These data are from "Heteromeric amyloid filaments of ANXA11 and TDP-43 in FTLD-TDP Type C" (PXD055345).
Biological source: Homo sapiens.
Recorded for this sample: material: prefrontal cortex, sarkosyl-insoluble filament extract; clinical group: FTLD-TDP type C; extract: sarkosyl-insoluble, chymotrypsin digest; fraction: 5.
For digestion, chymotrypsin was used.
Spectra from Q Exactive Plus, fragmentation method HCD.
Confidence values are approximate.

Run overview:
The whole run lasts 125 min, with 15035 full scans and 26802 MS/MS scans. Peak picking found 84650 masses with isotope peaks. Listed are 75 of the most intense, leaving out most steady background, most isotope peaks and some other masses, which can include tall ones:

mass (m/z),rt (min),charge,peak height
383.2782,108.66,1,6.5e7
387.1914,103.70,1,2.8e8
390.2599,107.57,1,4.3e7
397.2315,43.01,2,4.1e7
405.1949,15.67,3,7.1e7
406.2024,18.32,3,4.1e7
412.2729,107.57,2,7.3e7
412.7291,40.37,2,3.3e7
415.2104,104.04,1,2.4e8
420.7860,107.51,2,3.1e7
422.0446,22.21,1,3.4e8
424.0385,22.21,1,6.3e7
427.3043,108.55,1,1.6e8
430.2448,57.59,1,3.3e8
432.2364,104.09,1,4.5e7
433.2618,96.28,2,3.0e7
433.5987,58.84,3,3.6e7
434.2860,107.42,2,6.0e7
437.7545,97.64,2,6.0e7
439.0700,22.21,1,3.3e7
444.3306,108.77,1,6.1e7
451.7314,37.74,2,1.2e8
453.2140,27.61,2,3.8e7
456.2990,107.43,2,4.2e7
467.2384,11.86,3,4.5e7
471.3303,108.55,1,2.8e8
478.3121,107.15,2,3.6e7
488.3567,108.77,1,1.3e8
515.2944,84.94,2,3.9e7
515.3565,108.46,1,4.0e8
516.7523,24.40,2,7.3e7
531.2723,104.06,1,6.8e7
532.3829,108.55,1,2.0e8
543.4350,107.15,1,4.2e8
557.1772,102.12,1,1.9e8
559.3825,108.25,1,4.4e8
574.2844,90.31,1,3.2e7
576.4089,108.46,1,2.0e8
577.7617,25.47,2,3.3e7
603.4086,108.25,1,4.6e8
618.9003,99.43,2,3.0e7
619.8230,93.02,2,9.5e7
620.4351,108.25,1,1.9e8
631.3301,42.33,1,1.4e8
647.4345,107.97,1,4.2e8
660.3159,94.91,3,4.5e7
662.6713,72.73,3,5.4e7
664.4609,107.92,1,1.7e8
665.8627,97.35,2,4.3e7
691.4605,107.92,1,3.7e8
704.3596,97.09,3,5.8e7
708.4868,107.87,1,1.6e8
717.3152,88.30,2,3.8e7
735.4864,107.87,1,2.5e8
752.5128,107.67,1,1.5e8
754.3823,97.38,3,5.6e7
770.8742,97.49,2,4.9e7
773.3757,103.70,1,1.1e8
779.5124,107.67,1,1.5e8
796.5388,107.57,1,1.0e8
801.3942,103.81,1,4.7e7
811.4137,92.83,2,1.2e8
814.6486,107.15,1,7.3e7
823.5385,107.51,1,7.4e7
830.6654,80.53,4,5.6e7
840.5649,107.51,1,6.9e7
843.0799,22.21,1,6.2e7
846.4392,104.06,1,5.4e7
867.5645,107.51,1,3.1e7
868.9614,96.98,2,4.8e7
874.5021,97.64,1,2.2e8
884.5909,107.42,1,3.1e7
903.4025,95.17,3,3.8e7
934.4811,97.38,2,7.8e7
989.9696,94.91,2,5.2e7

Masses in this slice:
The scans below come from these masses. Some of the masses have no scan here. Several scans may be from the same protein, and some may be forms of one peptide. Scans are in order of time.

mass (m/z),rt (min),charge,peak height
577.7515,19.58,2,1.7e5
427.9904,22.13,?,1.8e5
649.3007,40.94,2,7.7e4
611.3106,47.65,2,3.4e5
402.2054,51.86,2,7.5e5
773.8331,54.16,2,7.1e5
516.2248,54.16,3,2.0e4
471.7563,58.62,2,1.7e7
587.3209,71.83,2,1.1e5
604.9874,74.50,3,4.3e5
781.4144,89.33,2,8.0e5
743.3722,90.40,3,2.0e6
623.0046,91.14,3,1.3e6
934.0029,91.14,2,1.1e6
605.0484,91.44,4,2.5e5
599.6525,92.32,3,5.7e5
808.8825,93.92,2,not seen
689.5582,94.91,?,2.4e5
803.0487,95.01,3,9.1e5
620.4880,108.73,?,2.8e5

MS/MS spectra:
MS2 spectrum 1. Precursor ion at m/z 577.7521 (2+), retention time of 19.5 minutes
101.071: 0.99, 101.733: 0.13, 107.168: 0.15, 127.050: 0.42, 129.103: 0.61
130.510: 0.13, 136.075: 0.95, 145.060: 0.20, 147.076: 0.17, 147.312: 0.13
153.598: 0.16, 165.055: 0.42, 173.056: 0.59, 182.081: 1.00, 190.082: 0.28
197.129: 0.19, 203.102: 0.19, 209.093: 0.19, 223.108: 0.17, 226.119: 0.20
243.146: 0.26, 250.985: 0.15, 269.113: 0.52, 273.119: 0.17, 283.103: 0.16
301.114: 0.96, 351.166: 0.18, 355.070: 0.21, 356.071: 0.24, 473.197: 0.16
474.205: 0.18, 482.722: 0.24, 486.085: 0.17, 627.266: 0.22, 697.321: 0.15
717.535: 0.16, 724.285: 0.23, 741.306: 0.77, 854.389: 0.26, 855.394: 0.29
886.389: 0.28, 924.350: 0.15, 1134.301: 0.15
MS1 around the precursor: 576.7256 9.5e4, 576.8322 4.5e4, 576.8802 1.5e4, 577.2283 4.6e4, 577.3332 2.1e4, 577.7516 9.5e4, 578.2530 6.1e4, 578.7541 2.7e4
Leading candidate: GDQINKDDSY
Confidence: high, 99%
Protein: Septin-11 (SEPTIN11, Q9NVA2)
Peak labels:
m/z 182.08: y1+
m/z 101.07: Imm-Q
m/z 301.11: b3+
m/z 136.08: Imm-Y
m/z 741.31: y6+
m/z 173.06: b2+
m/z 269.11: y2+
m/z 886.39: b8+
m/z 243.15: int NK
m/z 854.39: y7+
m/z 482.72: y8-H2O++
m/z 724.29: y6-NH3+
m/z 627.27: y5+
m/z 145.06: a2+
m/z 273.12: a3+
m/z 473.20: int NKDD
m/z 283.10: b3-H2O+

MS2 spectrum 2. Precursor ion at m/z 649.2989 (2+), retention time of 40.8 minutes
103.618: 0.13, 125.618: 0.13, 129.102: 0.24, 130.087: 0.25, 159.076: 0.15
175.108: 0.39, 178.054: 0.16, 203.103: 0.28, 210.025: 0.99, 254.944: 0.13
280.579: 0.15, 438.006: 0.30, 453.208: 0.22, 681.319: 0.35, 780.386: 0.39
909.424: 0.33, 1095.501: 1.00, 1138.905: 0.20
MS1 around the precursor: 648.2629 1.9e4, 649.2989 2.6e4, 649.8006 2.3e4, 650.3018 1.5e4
Leading candidate: TTGEEVEVRDY
Confidence: high, 99%
Protein: ATP-dependent RNA helicase SUPV3L1, mitochondrial (SUPV3L1, Q8IYB8)
Peak labels:
m/z 1095.50: y9+
m/z 175.11: a2+
m/z 780.39: y6+
m/z 681.32: y5+
m/z 909.42: y7+
m/z 203.10: b2+
m/z 453.21: y3+
m/z 159.08: int TG

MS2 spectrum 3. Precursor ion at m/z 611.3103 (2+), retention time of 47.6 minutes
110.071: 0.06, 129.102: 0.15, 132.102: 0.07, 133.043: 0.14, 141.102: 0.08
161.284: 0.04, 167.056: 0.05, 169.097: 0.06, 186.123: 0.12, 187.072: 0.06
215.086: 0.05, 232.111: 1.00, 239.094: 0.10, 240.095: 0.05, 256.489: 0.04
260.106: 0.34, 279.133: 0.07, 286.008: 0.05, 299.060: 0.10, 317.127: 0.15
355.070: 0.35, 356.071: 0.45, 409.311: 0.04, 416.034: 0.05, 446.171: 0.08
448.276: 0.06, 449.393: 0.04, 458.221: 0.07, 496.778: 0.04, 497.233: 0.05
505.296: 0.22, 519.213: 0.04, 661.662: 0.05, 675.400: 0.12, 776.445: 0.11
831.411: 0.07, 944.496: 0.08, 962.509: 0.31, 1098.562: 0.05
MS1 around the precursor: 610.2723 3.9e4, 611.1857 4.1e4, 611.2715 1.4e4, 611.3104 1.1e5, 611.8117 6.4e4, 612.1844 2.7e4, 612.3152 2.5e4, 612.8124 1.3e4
Leading candidate: C(+57.02)VGETGLGKSTL
Confidence: low, 50%
Runners-up: C(+57.02)VGETGIGKSTL (low, 50%)
The I/L forms fit the peaks equally well.
Protein: Septin-11 (SEPTIN11, Q9NVA2) (or a close relative)
Peak labels (first sequence):
m/z 232.11: a2+
m/z 260.11: b2+
m/z 962.51: y10+
m/z 505.30: y5+
m/z 317.13: b3+
m/z 133.04: a1+
m/z 675.40: y7+
m/z 186.12: int GK
m/z 776.45: y8+
m/z 944.50: y10-H2O+
m/z 446.17: b4+
m/z 132.10: y1+
m/z 448.28: y4+
m/z 187.07: int GE

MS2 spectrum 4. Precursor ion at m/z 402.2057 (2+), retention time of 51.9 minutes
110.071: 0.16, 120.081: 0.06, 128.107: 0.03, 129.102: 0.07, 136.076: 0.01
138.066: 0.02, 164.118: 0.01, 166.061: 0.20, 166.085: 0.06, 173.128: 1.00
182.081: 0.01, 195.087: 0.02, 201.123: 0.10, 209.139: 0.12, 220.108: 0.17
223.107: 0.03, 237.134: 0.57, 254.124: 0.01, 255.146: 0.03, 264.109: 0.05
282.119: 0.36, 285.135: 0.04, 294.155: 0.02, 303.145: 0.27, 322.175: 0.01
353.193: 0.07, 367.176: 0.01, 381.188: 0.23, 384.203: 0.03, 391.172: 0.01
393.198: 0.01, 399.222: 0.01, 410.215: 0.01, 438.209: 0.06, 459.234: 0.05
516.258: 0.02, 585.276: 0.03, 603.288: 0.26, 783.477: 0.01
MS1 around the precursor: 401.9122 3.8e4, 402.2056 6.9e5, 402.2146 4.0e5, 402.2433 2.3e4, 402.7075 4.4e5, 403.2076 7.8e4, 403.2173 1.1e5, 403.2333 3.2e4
Leading candidate: SLSGHVGF
Confidence: high, 99%
Protein: Septin-11 (SEPTIN11, Q9NVA2)
Peak labels:
m/z 173.13: a2+
m/z 237.13: int HV
m/z 282.12: int SGH
m/z 603.29: y6+
m/z 381.19: int SGHV
m/z 110.07: Imm-H
m/z 209.14: int HV-CO
m/z 201.12: b2+
m/z 120.08: Imm-F
m/z 166.09: y1+
m/z 264.11: int SGH-H2O
m/z 459.23: y4+
m/z 585.28: y6-H2O+
m/z 223.11: y2+
m/z 195.09: int GH
m/z 294.16: int GHV
m/z 516.26: y5+
m/z 322.18: y3+
m/z 393.20: parent-H2O++

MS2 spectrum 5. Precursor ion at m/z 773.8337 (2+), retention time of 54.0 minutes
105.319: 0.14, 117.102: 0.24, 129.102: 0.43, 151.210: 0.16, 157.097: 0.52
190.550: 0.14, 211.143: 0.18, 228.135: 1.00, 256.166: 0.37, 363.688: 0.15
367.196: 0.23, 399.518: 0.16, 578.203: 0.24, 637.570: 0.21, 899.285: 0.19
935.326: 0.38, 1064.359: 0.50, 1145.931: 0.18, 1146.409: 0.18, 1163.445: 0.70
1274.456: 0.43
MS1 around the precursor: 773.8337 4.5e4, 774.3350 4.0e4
Leading candidate: GVVQVENENHC(+57.02)DF
Confidence: high, 99%
Protein: Septin-11 (SEPTIN11, Q9NVA2) (or a close relative)
Peak labels:
m/z 228.14: int VQ
m/z 1163.45: y9+
m/z 157.10: b2+
m/z 129.10: a2+
m/z 935.33: y7+
m/z 256.17: b3+
m/z 578.20: y4+
m/z 367.20: b4-NH3+
m/z 1146.41: y9-NH3+

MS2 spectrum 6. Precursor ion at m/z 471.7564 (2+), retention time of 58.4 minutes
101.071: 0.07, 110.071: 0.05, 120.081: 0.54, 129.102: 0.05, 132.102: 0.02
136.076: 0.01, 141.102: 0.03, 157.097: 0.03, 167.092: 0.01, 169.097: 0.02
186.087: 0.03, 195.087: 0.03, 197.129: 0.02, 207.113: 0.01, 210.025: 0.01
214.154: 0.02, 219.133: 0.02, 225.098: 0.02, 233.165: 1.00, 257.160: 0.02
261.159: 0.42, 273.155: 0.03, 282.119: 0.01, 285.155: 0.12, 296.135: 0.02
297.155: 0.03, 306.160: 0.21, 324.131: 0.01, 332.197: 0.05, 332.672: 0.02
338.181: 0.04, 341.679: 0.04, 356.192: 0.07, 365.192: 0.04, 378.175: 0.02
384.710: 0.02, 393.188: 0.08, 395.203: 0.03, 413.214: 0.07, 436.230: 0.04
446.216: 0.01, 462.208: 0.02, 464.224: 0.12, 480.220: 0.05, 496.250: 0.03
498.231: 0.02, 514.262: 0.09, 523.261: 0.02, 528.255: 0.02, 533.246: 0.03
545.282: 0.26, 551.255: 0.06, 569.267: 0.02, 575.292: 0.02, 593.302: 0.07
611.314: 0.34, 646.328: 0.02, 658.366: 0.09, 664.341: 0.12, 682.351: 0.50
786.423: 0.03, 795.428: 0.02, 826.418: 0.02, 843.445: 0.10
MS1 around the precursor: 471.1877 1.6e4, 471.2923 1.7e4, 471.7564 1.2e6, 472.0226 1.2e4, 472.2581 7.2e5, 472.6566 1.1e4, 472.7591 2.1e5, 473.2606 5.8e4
Leading candidate: FIAPTGHSL
Confidence: high, 99%
Protein: Septin-11 (SEPTIN11, Q9NVA2) (or a close relative)
Peak labels:
m/z 233.17: a2+
m/z 120.08: Imm-F
m/z 682.35: y7+
m/z 261.16: b2+
m/z 611.31: y6+
m/z 306.16: y6++
m/z 664.34: y7-H2O+
m/z 514.26: y5+
m/z 393.19: int PTGH
m/z 593.30: y6-H2O+
m/z 356.19: y3+
m/z 413.21: y4+
m/z 480.22: int PTGHS
m/z 110.07: Imm-H
m/z 332.20: b3+
m/z 341.68: y7++
m/z 338.18: y3-H2O+
m/z 496.25: y5-H2O+
m/z 195.09: int GH
m/z 141.10: int AP-CO
m/z 297.16: y6-H2O++
m/z 395.20: y4-H2O+
m/z 169.10: int AP
m/z 332.67: y7-H2O++
m/z 296.14: int TGH
m/z 219.13: y2+
m/z 795.43: y8+
m/z 132.10: y1+
m/z 225.10: int HS
m/z 282.12: int GHS
m/z 167.09: int GH-CO
m/z 207.11: y4++
Likely interfering peptide: VGQIPRSW, 2+, precursor 471.76. Ions: b2+ 157.10, b3+ 285.16, y4+ 545.28, y5+ 658.37, y6+ 786.42, y7+ 843.45

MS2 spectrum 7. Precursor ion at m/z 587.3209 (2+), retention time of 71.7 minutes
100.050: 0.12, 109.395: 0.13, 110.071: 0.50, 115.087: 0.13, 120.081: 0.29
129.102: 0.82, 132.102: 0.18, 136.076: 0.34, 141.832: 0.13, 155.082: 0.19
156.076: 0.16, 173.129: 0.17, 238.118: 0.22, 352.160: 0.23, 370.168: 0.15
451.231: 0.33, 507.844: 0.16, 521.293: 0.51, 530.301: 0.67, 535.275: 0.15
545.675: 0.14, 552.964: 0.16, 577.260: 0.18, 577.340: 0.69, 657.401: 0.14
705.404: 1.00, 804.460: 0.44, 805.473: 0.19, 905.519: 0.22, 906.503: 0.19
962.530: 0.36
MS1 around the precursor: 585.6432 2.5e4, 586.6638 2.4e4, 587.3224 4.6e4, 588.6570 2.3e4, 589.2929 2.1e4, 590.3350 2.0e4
Leading candidate: GGPGTVQGVVRF
Confidence: high, 99%
Protein: Copper chaperone for superoxide dismutase (CCS, O14618)
Peak labels:
m/z 705.40: y6+
m/z 577.34: y5+
m/z 530.30: y10++
m/z 521.29: y10-H2O++
m/z 804.46: y7+
m/z 962.53: y9+
m/z 451.23: b6-H2O+
m/z 120.08: Imm-F
m/z 352.16: b5-H2O+
m/z 905.52: y8+
m/z 155.08: int GP
m/z 370.17: b5+

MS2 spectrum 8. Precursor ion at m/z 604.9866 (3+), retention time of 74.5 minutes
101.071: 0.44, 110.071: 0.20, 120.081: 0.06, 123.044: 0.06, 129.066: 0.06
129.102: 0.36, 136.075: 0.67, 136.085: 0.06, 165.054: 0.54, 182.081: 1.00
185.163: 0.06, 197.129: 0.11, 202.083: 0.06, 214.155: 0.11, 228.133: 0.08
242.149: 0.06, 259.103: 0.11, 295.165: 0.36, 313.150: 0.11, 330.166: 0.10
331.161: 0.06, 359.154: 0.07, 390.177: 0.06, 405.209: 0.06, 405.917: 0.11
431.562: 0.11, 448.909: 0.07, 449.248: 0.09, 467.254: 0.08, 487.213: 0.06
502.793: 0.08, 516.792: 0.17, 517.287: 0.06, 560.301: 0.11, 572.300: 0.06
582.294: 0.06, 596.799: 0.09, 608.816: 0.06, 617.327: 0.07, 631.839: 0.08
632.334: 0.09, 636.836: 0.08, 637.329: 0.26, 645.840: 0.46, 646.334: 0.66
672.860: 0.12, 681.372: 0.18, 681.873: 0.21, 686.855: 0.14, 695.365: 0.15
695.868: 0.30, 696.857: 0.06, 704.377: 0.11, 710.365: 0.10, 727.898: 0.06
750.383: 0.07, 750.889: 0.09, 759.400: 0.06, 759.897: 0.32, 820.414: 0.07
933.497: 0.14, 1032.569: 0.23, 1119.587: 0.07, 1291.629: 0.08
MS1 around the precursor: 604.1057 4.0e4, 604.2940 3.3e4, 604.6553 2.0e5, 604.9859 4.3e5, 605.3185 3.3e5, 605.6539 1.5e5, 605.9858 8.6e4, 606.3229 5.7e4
Leading candidate: KSKIM(+15.99)SELVSNGVQIY with an M+1 precursor
Confidence: low, 55%
Runners-up: KSKIM(+15.99)SELVSN(+0.98)GVQIY (very low, 30%); KSKIM(+15.99)SELVSNGVQ(+0.98)IY (very low, 5%)
Protein: Septin-11 (SEPTIN11, Q9NVA2)
Peak labels (first sequence):
m/z 182.08: y1+
m/z 136.08: Imm-Y
m/z 645.84: b12++
m/z 101.07: Imm-Q
m/z 295.17: y2+
m/z 759.90: b14++ 13C
m/z 695.87: b13++ 13C
m/z 637.33: b12-NH3++
m/z 1032.57: b9+
m/z 516.79: b9++
m/z 695.37: b13++
m/z 686.86: b13-NH3++
m/z 933.50: b8+
m/z 259.10: int SNG
m/z 560.30: b10++
m/z 214.16: int QI-CO
m/z 330.17: int SEL
m/z 750.89: b14-NH3++
m/z 467.25: b8++
m/z 636.84: b12-H2O++
m/z 228.13: int VQ
m/z 750.38: b14-H2O++
m/z 820.41: b7+
m/z 1119.59: b10+
m/z 617.33: b11++
m/z 405.21: y3-H2O+
m/z 608.82: b11-NH3++
m/z 759.40: b14++
m/z 242.15: int QI

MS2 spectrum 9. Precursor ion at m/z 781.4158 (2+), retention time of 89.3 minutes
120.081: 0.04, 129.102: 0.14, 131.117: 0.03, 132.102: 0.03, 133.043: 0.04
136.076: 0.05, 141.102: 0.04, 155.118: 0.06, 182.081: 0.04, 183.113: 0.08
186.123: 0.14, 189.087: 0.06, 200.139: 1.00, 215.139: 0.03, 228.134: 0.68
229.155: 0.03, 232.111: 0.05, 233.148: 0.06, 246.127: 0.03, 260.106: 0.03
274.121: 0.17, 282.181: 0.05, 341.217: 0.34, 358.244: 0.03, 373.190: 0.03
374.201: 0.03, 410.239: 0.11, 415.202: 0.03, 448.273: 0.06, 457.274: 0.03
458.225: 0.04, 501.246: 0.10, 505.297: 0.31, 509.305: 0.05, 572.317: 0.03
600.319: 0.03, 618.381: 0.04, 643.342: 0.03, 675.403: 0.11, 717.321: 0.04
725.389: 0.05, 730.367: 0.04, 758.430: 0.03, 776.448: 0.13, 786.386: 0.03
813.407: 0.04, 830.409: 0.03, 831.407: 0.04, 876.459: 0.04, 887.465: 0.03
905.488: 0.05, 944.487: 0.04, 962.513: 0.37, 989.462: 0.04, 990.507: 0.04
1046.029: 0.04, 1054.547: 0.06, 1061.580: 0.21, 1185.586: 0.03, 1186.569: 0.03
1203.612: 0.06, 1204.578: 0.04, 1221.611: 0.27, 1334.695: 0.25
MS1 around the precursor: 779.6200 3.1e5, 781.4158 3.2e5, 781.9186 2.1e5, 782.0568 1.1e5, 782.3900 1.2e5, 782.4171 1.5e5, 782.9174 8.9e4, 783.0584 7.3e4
Leading candidate: NILC(+57.02)VGETGLGKSTL
Confidence: low, 50%
Runners-up: NILC(+57.02)VGETGIGKSTL (low, 50%)
The I/L forms fit the peaks equally well.
Protein: Septin-11 (SEPTIN11, Q9NVA2) (or a close relative)
Peak labels (first sequence):
m/z 200.14: a2+
m/z 228.13: b2+
m/z 962.51: y10+
m/z 341.22: b3+
m/z 505.30: y5+
m/z 1221.61: y12+
m/z 1334.70: y13+
m/z 1061.58: y11+
m/z 274.12: int LC(+57.02)
m/z 186.12: int GK
m/z 776.45: y8+
m/z 675.40: y7+
m/z 501.25: b4+
m/z 189.09: int ST
m/z 448.27: y4+
m/z 1203.61: y12-H2O+
m/z 233.15: y2+
m/z 905.49: y9+
m/z 232.11: int C(+57.02)V-CO
m/z 133.04: Imm-C(cam)
m/z 618.38: y6+
m/z 1204.58: y12-NH3+
m/z 373.19: int LC(+57.02)V
m/z 758.43: y8-H2O+
m/z 132.10: y1+
m/z 374.20: int GKST
m/z 600.32: b5+
m/z 260.11: int C(+57.02)V
m/z 246.13: int LC(+57.02)-CO
m/z 786.39: b7+
m/z 215.14: y2-H2O+

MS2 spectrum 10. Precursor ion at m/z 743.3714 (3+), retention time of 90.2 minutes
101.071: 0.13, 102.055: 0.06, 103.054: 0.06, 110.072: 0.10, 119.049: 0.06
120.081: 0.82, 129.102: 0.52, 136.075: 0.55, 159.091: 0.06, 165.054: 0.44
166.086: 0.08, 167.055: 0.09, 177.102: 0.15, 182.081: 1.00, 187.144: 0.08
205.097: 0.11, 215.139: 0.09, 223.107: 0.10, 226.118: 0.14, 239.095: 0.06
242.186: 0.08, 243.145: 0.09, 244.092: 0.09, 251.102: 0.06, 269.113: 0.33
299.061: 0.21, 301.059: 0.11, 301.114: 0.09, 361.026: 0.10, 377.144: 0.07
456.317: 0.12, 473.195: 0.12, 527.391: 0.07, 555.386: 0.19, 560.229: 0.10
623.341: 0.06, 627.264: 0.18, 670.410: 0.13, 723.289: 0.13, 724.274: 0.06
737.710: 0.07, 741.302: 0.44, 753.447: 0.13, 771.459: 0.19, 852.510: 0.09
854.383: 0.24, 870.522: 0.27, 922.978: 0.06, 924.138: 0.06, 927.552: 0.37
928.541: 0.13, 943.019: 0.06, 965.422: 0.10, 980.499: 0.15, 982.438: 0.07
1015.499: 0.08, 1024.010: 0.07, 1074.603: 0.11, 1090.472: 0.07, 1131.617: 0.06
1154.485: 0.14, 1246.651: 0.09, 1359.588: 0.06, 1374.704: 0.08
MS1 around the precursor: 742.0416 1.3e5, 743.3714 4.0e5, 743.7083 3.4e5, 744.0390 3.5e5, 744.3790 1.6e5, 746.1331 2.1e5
Against scan 1, the neutral mass is about 1073.60 Da heavier. The peaks in common include scan 1's y1+, y2+, y5+, y6+ and y7+. Moved by the same mass: scan 1's b2+ to 1246.65 (b12+ here), b3+ to 1374.70 (b13+ here).
Leading candidate: KLTIVDTVGFGDQINKDDSY
Confidence: high, 99%
Protein: Septin-11 (SEPTIN11, Q9NVA2)
Peak labels:
m/z 182.08: y1+
m/z 120.08: Imm-F
m/z 136.08: Imm-Y
m/z 741.30: y6+
m/z 927.55: b9+
m/z 269.11: y2+
m/z 870.52: b8+
m/z 854.38: y7+
m/z 771.46: b7+
m/z 555.39: b5+
m/z 627.26: y5+
m/z 980.50: b18++
m/z 177.10: int GF-CO
m/z 1154.49: y10+
m/z 670.41: b6+
m/z 723.29: y6-H2O+
m/z 753.45: b7-H2O+
m/z 101.07: Imm-Q
m/z 456.32: b4+
m/z 473.20: int NKDD
m/z 205.10: int GF
m/z 1074.60: b10+
m/z 965.42: y8-NH3+
m/z 215.14: int LT
m/z 852.51: b8-H2O+
m/z 1246.65: b12+
m/z 301.11: int GDQ
m/z 243.15: int NK
m/z 244.09: int DQ
m/z 187.14: int LT-CO
m/z 1374.70: b13+
m/z 1015.50: b19-NH3++
m/z 242.19: b2+
m/z 377.14: int GFGD
m/z 737.71: parent-NH3+++
m/z 982.44: y8+
m/z 527.39: a5+
m/z 1024.01: b19++
m/z 1131.62: b11+
m/z 724.27: y6-NH3+
m/z 922.98: b17++
m/z 251.10: y2-H2O+

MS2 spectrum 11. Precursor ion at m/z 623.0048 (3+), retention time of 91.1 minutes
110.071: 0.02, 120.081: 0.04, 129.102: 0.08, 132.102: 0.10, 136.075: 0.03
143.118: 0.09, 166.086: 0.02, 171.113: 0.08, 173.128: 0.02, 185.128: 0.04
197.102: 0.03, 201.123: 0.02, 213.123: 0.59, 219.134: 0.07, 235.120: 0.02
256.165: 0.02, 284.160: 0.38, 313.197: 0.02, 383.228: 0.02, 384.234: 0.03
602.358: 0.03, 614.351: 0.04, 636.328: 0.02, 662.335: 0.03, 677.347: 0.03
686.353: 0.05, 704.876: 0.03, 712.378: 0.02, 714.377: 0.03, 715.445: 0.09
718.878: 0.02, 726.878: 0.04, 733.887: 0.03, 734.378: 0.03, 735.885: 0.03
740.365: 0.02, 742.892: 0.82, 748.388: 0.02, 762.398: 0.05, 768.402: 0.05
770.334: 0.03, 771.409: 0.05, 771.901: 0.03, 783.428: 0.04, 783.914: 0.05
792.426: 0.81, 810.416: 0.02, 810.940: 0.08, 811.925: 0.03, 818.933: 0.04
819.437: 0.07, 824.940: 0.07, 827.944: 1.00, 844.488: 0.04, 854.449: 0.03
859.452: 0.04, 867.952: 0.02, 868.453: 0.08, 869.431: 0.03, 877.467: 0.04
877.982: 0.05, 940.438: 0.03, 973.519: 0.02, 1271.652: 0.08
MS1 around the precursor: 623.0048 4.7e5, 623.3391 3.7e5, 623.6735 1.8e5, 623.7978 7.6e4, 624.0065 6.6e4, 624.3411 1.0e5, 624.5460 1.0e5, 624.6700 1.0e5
Leading candidate: (+42.01)-AVAVGRPSNEELRNLSL
Confidence: high, 99%
Protein: Septin-11 (SEPTIN11, Q9NVA2)
Peak labels:
m/z 827.94: y15++
m/z 742.89: y13++
m/z 792.43: y14++
m/z 213.12: b2+
m/z 284.16: b3+
m/z 132.10: y1+
m/z 143.12: int VA-CO
m/z 715.45: y6+
m/z 171.11: int VA
m/z 868.45: b16++
m/z 1271.65: y11+
m/z 819.44: y15-NH3++
m/z 824.94: b15++
m/z 219.13: y2+
m/z 768.40: b14++
m/z 783.91: y14-NH3++
m/z 818.93: y15-H2O++
m/z 859.45: b16-H2O++
m/z 844.49: y7+
m/z 783.43: y14-H2O++
m/z 185.13: a2+
m/z 734.38: y13-NH3++
m/z 714.38: y12++
m/z 384.23: int LRN
m/z 602.36: y5+
m/z 733.89: y13-H2O++
m/z 636.33: y11++
m/z 973.52: y8+
m/z 383.23: b4+
m/z 201.12: y2-H2O+
m/z 313.20: int VGR
m/z 256.17: a3+

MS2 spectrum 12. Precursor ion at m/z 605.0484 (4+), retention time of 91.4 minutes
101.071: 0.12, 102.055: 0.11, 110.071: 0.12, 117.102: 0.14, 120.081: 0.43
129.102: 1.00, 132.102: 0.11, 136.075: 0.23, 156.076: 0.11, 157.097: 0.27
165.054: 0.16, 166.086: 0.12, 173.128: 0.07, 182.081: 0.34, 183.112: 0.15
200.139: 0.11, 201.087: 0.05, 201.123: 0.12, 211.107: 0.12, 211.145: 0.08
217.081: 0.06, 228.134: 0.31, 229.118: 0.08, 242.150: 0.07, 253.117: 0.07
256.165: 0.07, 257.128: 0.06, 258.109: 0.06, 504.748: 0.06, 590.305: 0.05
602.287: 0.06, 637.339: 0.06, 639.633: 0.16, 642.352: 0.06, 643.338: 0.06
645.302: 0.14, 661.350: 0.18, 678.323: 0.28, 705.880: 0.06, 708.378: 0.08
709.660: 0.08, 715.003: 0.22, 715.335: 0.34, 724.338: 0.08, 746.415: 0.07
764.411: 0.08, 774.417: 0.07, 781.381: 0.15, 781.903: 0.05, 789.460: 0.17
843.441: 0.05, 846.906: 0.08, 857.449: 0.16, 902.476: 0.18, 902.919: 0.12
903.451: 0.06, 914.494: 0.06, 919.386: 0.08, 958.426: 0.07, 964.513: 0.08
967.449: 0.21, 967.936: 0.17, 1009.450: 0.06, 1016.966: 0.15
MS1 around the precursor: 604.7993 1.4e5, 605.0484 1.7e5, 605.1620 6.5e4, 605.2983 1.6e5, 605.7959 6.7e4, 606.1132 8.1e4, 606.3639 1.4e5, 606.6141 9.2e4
Leading candidate: GVVQVENENHC(+57.02)DFVKLREML with an M+1 precursor
Confidence: fairly high, 90%
Protein: Septin-11 (SEPTIN11, Q9NVA2) (or a close relative)
Peak labels:
m/z 129.10: a2+
m/z 120.08: Imm-F
m/z 678.32: y16+++
m/z 157.10: b2+
m/z 967.45: y15++
m/z 789.46: y6+
m/z 781.38: y12++
m/z 1016.97: y16++
m/z 645.30: y15+++
m/z 902.92: y14++
m/z 110.07: Imm-H
m/z 101.07: Imm-Q
m/z 102.06: Imm-E
m/z 132.10: y1+
m/z 708.38: b7-H2O+
m/z 256.17: b3+
m/z 602.29: y14+++

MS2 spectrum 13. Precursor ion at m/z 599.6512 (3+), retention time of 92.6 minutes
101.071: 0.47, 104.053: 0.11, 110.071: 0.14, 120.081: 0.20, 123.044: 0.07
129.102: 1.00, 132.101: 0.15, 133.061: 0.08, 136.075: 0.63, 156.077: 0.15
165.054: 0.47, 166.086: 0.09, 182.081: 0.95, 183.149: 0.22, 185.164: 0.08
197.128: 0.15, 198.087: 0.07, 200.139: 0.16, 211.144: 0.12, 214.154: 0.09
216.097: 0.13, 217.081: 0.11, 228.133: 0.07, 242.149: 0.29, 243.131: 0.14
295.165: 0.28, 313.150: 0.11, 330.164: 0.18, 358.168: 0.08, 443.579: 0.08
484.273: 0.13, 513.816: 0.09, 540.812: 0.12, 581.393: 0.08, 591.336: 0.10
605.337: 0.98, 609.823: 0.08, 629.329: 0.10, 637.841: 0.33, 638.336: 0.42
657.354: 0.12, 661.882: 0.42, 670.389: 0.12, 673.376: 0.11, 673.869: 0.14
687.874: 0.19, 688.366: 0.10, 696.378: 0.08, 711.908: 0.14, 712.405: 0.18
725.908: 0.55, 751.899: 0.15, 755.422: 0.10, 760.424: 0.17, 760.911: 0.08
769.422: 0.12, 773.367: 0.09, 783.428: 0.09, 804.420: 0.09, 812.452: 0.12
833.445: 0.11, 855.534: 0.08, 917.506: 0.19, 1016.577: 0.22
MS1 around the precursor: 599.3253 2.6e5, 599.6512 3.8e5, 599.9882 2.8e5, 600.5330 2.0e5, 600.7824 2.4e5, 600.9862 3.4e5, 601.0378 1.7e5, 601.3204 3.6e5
Leading candidate: KSKIMSELVSN(+0.98)GVQIY
Confidence: fairly high, 95%
Protein: Septin-11 (SEPTIN11, Q9NVA2)
Peak labels:
m/z 182.08: y1+
m/z 136.08: Imm-Y
m/z 101.07: Imm-Q
m/z 638.34: b12++
m/z 295.17: y2+
m/z 1016.58: b9+
m/z 917.51: b8+
m/z 687.87: b13++
m/z 330.16: int SEL
m/z 751.90: b14++
m/z 104.05: Imm-M
m/z 629.33: b12-H2O++
m/z 804.42: b7+
m/z 609.82: b11++

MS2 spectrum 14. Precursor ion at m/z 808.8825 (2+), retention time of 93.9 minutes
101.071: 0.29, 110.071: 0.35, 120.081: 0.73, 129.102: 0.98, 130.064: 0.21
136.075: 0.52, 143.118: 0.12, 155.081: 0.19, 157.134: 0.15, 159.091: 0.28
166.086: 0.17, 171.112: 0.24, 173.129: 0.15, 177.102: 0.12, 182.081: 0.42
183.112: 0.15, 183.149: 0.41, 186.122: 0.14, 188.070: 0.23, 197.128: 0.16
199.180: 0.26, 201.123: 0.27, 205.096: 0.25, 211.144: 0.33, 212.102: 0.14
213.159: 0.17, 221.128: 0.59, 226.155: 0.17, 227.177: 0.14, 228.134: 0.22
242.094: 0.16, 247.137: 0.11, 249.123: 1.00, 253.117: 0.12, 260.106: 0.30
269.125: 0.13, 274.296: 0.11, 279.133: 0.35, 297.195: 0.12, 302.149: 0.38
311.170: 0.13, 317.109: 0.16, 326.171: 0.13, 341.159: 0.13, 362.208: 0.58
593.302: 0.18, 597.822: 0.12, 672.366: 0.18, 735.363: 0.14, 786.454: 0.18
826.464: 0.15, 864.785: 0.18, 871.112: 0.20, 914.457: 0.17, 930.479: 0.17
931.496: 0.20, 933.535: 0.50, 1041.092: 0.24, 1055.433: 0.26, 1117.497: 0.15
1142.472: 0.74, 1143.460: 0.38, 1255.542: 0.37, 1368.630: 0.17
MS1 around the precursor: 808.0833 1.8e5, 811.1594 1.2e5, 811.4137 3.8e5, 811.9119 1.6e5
Leading candidate: TFLISSDYERAEW
Confidence: fairly high, 90%
Protein: Breakpoint cluster region protein (BCR, P11274)
Peak labels:
m/z 249.12: b2+
m/z 1142.47: y9+
m/z 120.08: Imm-F
m/z 221.13: a2+
m/z 362.21: b3+
m/z 136.08: Imm-Y
m/z 1255.54: y10+
m/z 159.09: Imm-W
m/z 1055.43: y8+
m/z 205.10: y1+
m/z 1368.63: y11+

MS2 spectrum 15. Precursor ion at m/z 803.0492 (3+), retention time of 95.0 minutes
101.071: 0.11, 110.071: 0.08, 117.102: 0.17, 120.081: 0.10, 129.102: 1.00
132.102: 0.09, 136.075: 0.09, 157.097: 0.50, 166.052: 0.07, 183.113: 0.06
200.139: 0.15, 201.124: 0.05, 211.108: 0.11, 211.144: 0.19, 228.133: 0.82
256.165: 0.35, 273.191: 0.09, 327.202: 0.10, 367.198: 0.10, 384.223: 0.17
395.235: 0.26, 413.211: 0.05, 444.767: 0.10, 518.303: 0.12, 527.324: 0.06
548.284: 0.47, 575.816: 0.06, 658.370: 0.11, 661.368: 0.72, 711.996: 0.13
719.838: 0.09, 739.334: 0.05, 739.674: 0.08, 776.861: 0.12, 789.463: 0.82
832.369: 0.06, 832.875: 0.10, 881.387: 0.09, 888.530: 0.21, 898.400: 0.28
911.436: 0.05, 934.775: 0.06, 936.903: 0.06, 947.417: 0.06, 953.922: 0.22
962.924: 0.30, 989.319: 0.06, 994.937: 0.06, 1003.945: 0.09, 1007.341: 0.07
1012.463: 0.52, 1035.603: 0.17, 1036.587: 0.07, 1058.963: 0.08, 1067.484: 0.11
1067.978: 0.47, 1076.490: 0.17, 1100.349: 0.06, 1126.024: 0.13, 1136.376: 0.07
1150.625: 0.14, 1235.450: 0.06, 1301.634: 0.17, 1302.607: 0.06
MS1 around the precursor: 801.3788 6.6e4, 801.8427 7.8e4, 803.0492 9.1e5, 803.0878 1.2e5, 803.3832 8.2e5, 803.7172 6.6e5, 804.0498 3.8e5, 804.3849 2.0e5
Leading candidate: GVVQVENENHC(+47.98)DFVKLREML
Confidence: fairly high, 90%
Protein: Septin-11 (SEPTIN11, Q9NVA2) (or a close relative)
Peak labels:
m/z 129.10: a2+
m/z 789.46: y6+
m/z 228.13: int VQ
m/z 661.37: y5+
m/z 1012.46: y16++
m/z 157.10: b2+
m/z 1067.98: y17-NH3++
m/z 548.28: y4+
m/z 256.17: b3+
m/z 962.92: y15++
m/z 898.40: y14++
m/z 395.24: y6++
m/z 953.92: y15-H2O++
m/z 888.53: y7+
m/z 384.22: b4+
m/z 1035.60: y8+
m/z 1076.49: y17++
m/z 200.14: int VQ-CO
m/z 1150.63: y9+
m/z 1126.02: y18++
m/z 518.30: y8++
m/z 776.86: y12++
m/z 101.07: Imm-Q
m/z 1067.48: y17-H2O++
m/z 444.77: y7++
m/z 832.88: y13-NH3++
m/z 120.08: Imm-F
m/z 367.20: b4-NH3+
m/z 327.20: int VVQ
m/z 719.84: y11++
m/z 1003.95: y16-NH3++
m/z 132.10: y1+
m/z 110.07: Imm-H
m/z 575.82: y9++

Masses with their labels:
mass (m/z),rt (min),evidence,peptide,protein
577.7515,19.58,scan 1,GDQINKDDSY,SEPTIN11
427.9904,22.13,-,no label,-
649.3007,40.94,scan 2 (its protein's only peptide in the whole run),TTGEEVEVRDY,SUPV3L1 (rests on one peptide)
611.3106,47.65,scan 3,C(+57.02)VGETGLGKSTL (I or L uncertain),SEPTIN11 (or a close relative)
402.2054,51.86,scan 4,SLSGHVGF,SEPTIN11
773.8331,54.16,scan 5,GVVQVENENHC(+57.02)DF,SEPTIN11 (or a close relative)
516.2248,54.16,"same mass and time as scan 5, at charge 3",GVVQVENENHC(+57.02)DF,SEPTIN11 (or a close relative)
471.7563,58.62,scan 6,FIAPTGHSL,SEPTIN11 (or a close relative)
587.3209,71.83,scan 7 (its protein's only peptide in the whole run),GGPGTVQGVVRF,CCS (rests on one peptide)
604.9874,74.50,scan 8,KSKIM(+15.99)SELVSNGVQIY with an M+1 precursor (modification uncertain),SEPTIN11
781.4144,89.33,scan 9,NILC(+57.02)VGETGLGKSTL (I or L uncertain),SEPTIN11 (or a close relative)
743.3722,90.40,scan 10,KLTIVDTVGFGDQINKDDSY,SEPTIN11
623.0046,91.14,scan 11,(+42.01)-AVAVGRPSNEELRNLSL,SEPTIN11
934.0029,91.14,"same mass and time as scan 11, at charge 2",(+42.01)-AVAVGRPSNEELRNLSL,SEPTIN11
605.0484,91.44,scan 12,GVVQVENENHC(+57.02)DFVKLREML with an M+1 precursor,SEPTIN11 (or a close relative)
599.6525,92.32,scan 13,KSKIMSELVSN(+0.98)GVQIY,SEPTIN11
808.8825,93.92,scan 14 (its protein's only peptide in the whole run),TFLISSDYERAEW,BCR (rests on one peptide)
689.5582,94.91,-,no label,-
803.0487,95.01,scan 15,GVVQVENENHC(+47.98)DFVKLREML,SEPTIN11 (or a close relative)
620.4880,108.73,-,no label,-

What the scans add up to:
- Scans 1, 3, 4, 5, 6, 8, 9, 10, 11, 12, 13 and 15: 10 peptides of Septin-11 (SEPTIN11, Q9NVA2). These scans cover residues 2-24, 43-57, 95-114, 153-161, 197-212 and 258-277 of its 429 residues. 5 of the peptides could also come from a close relative.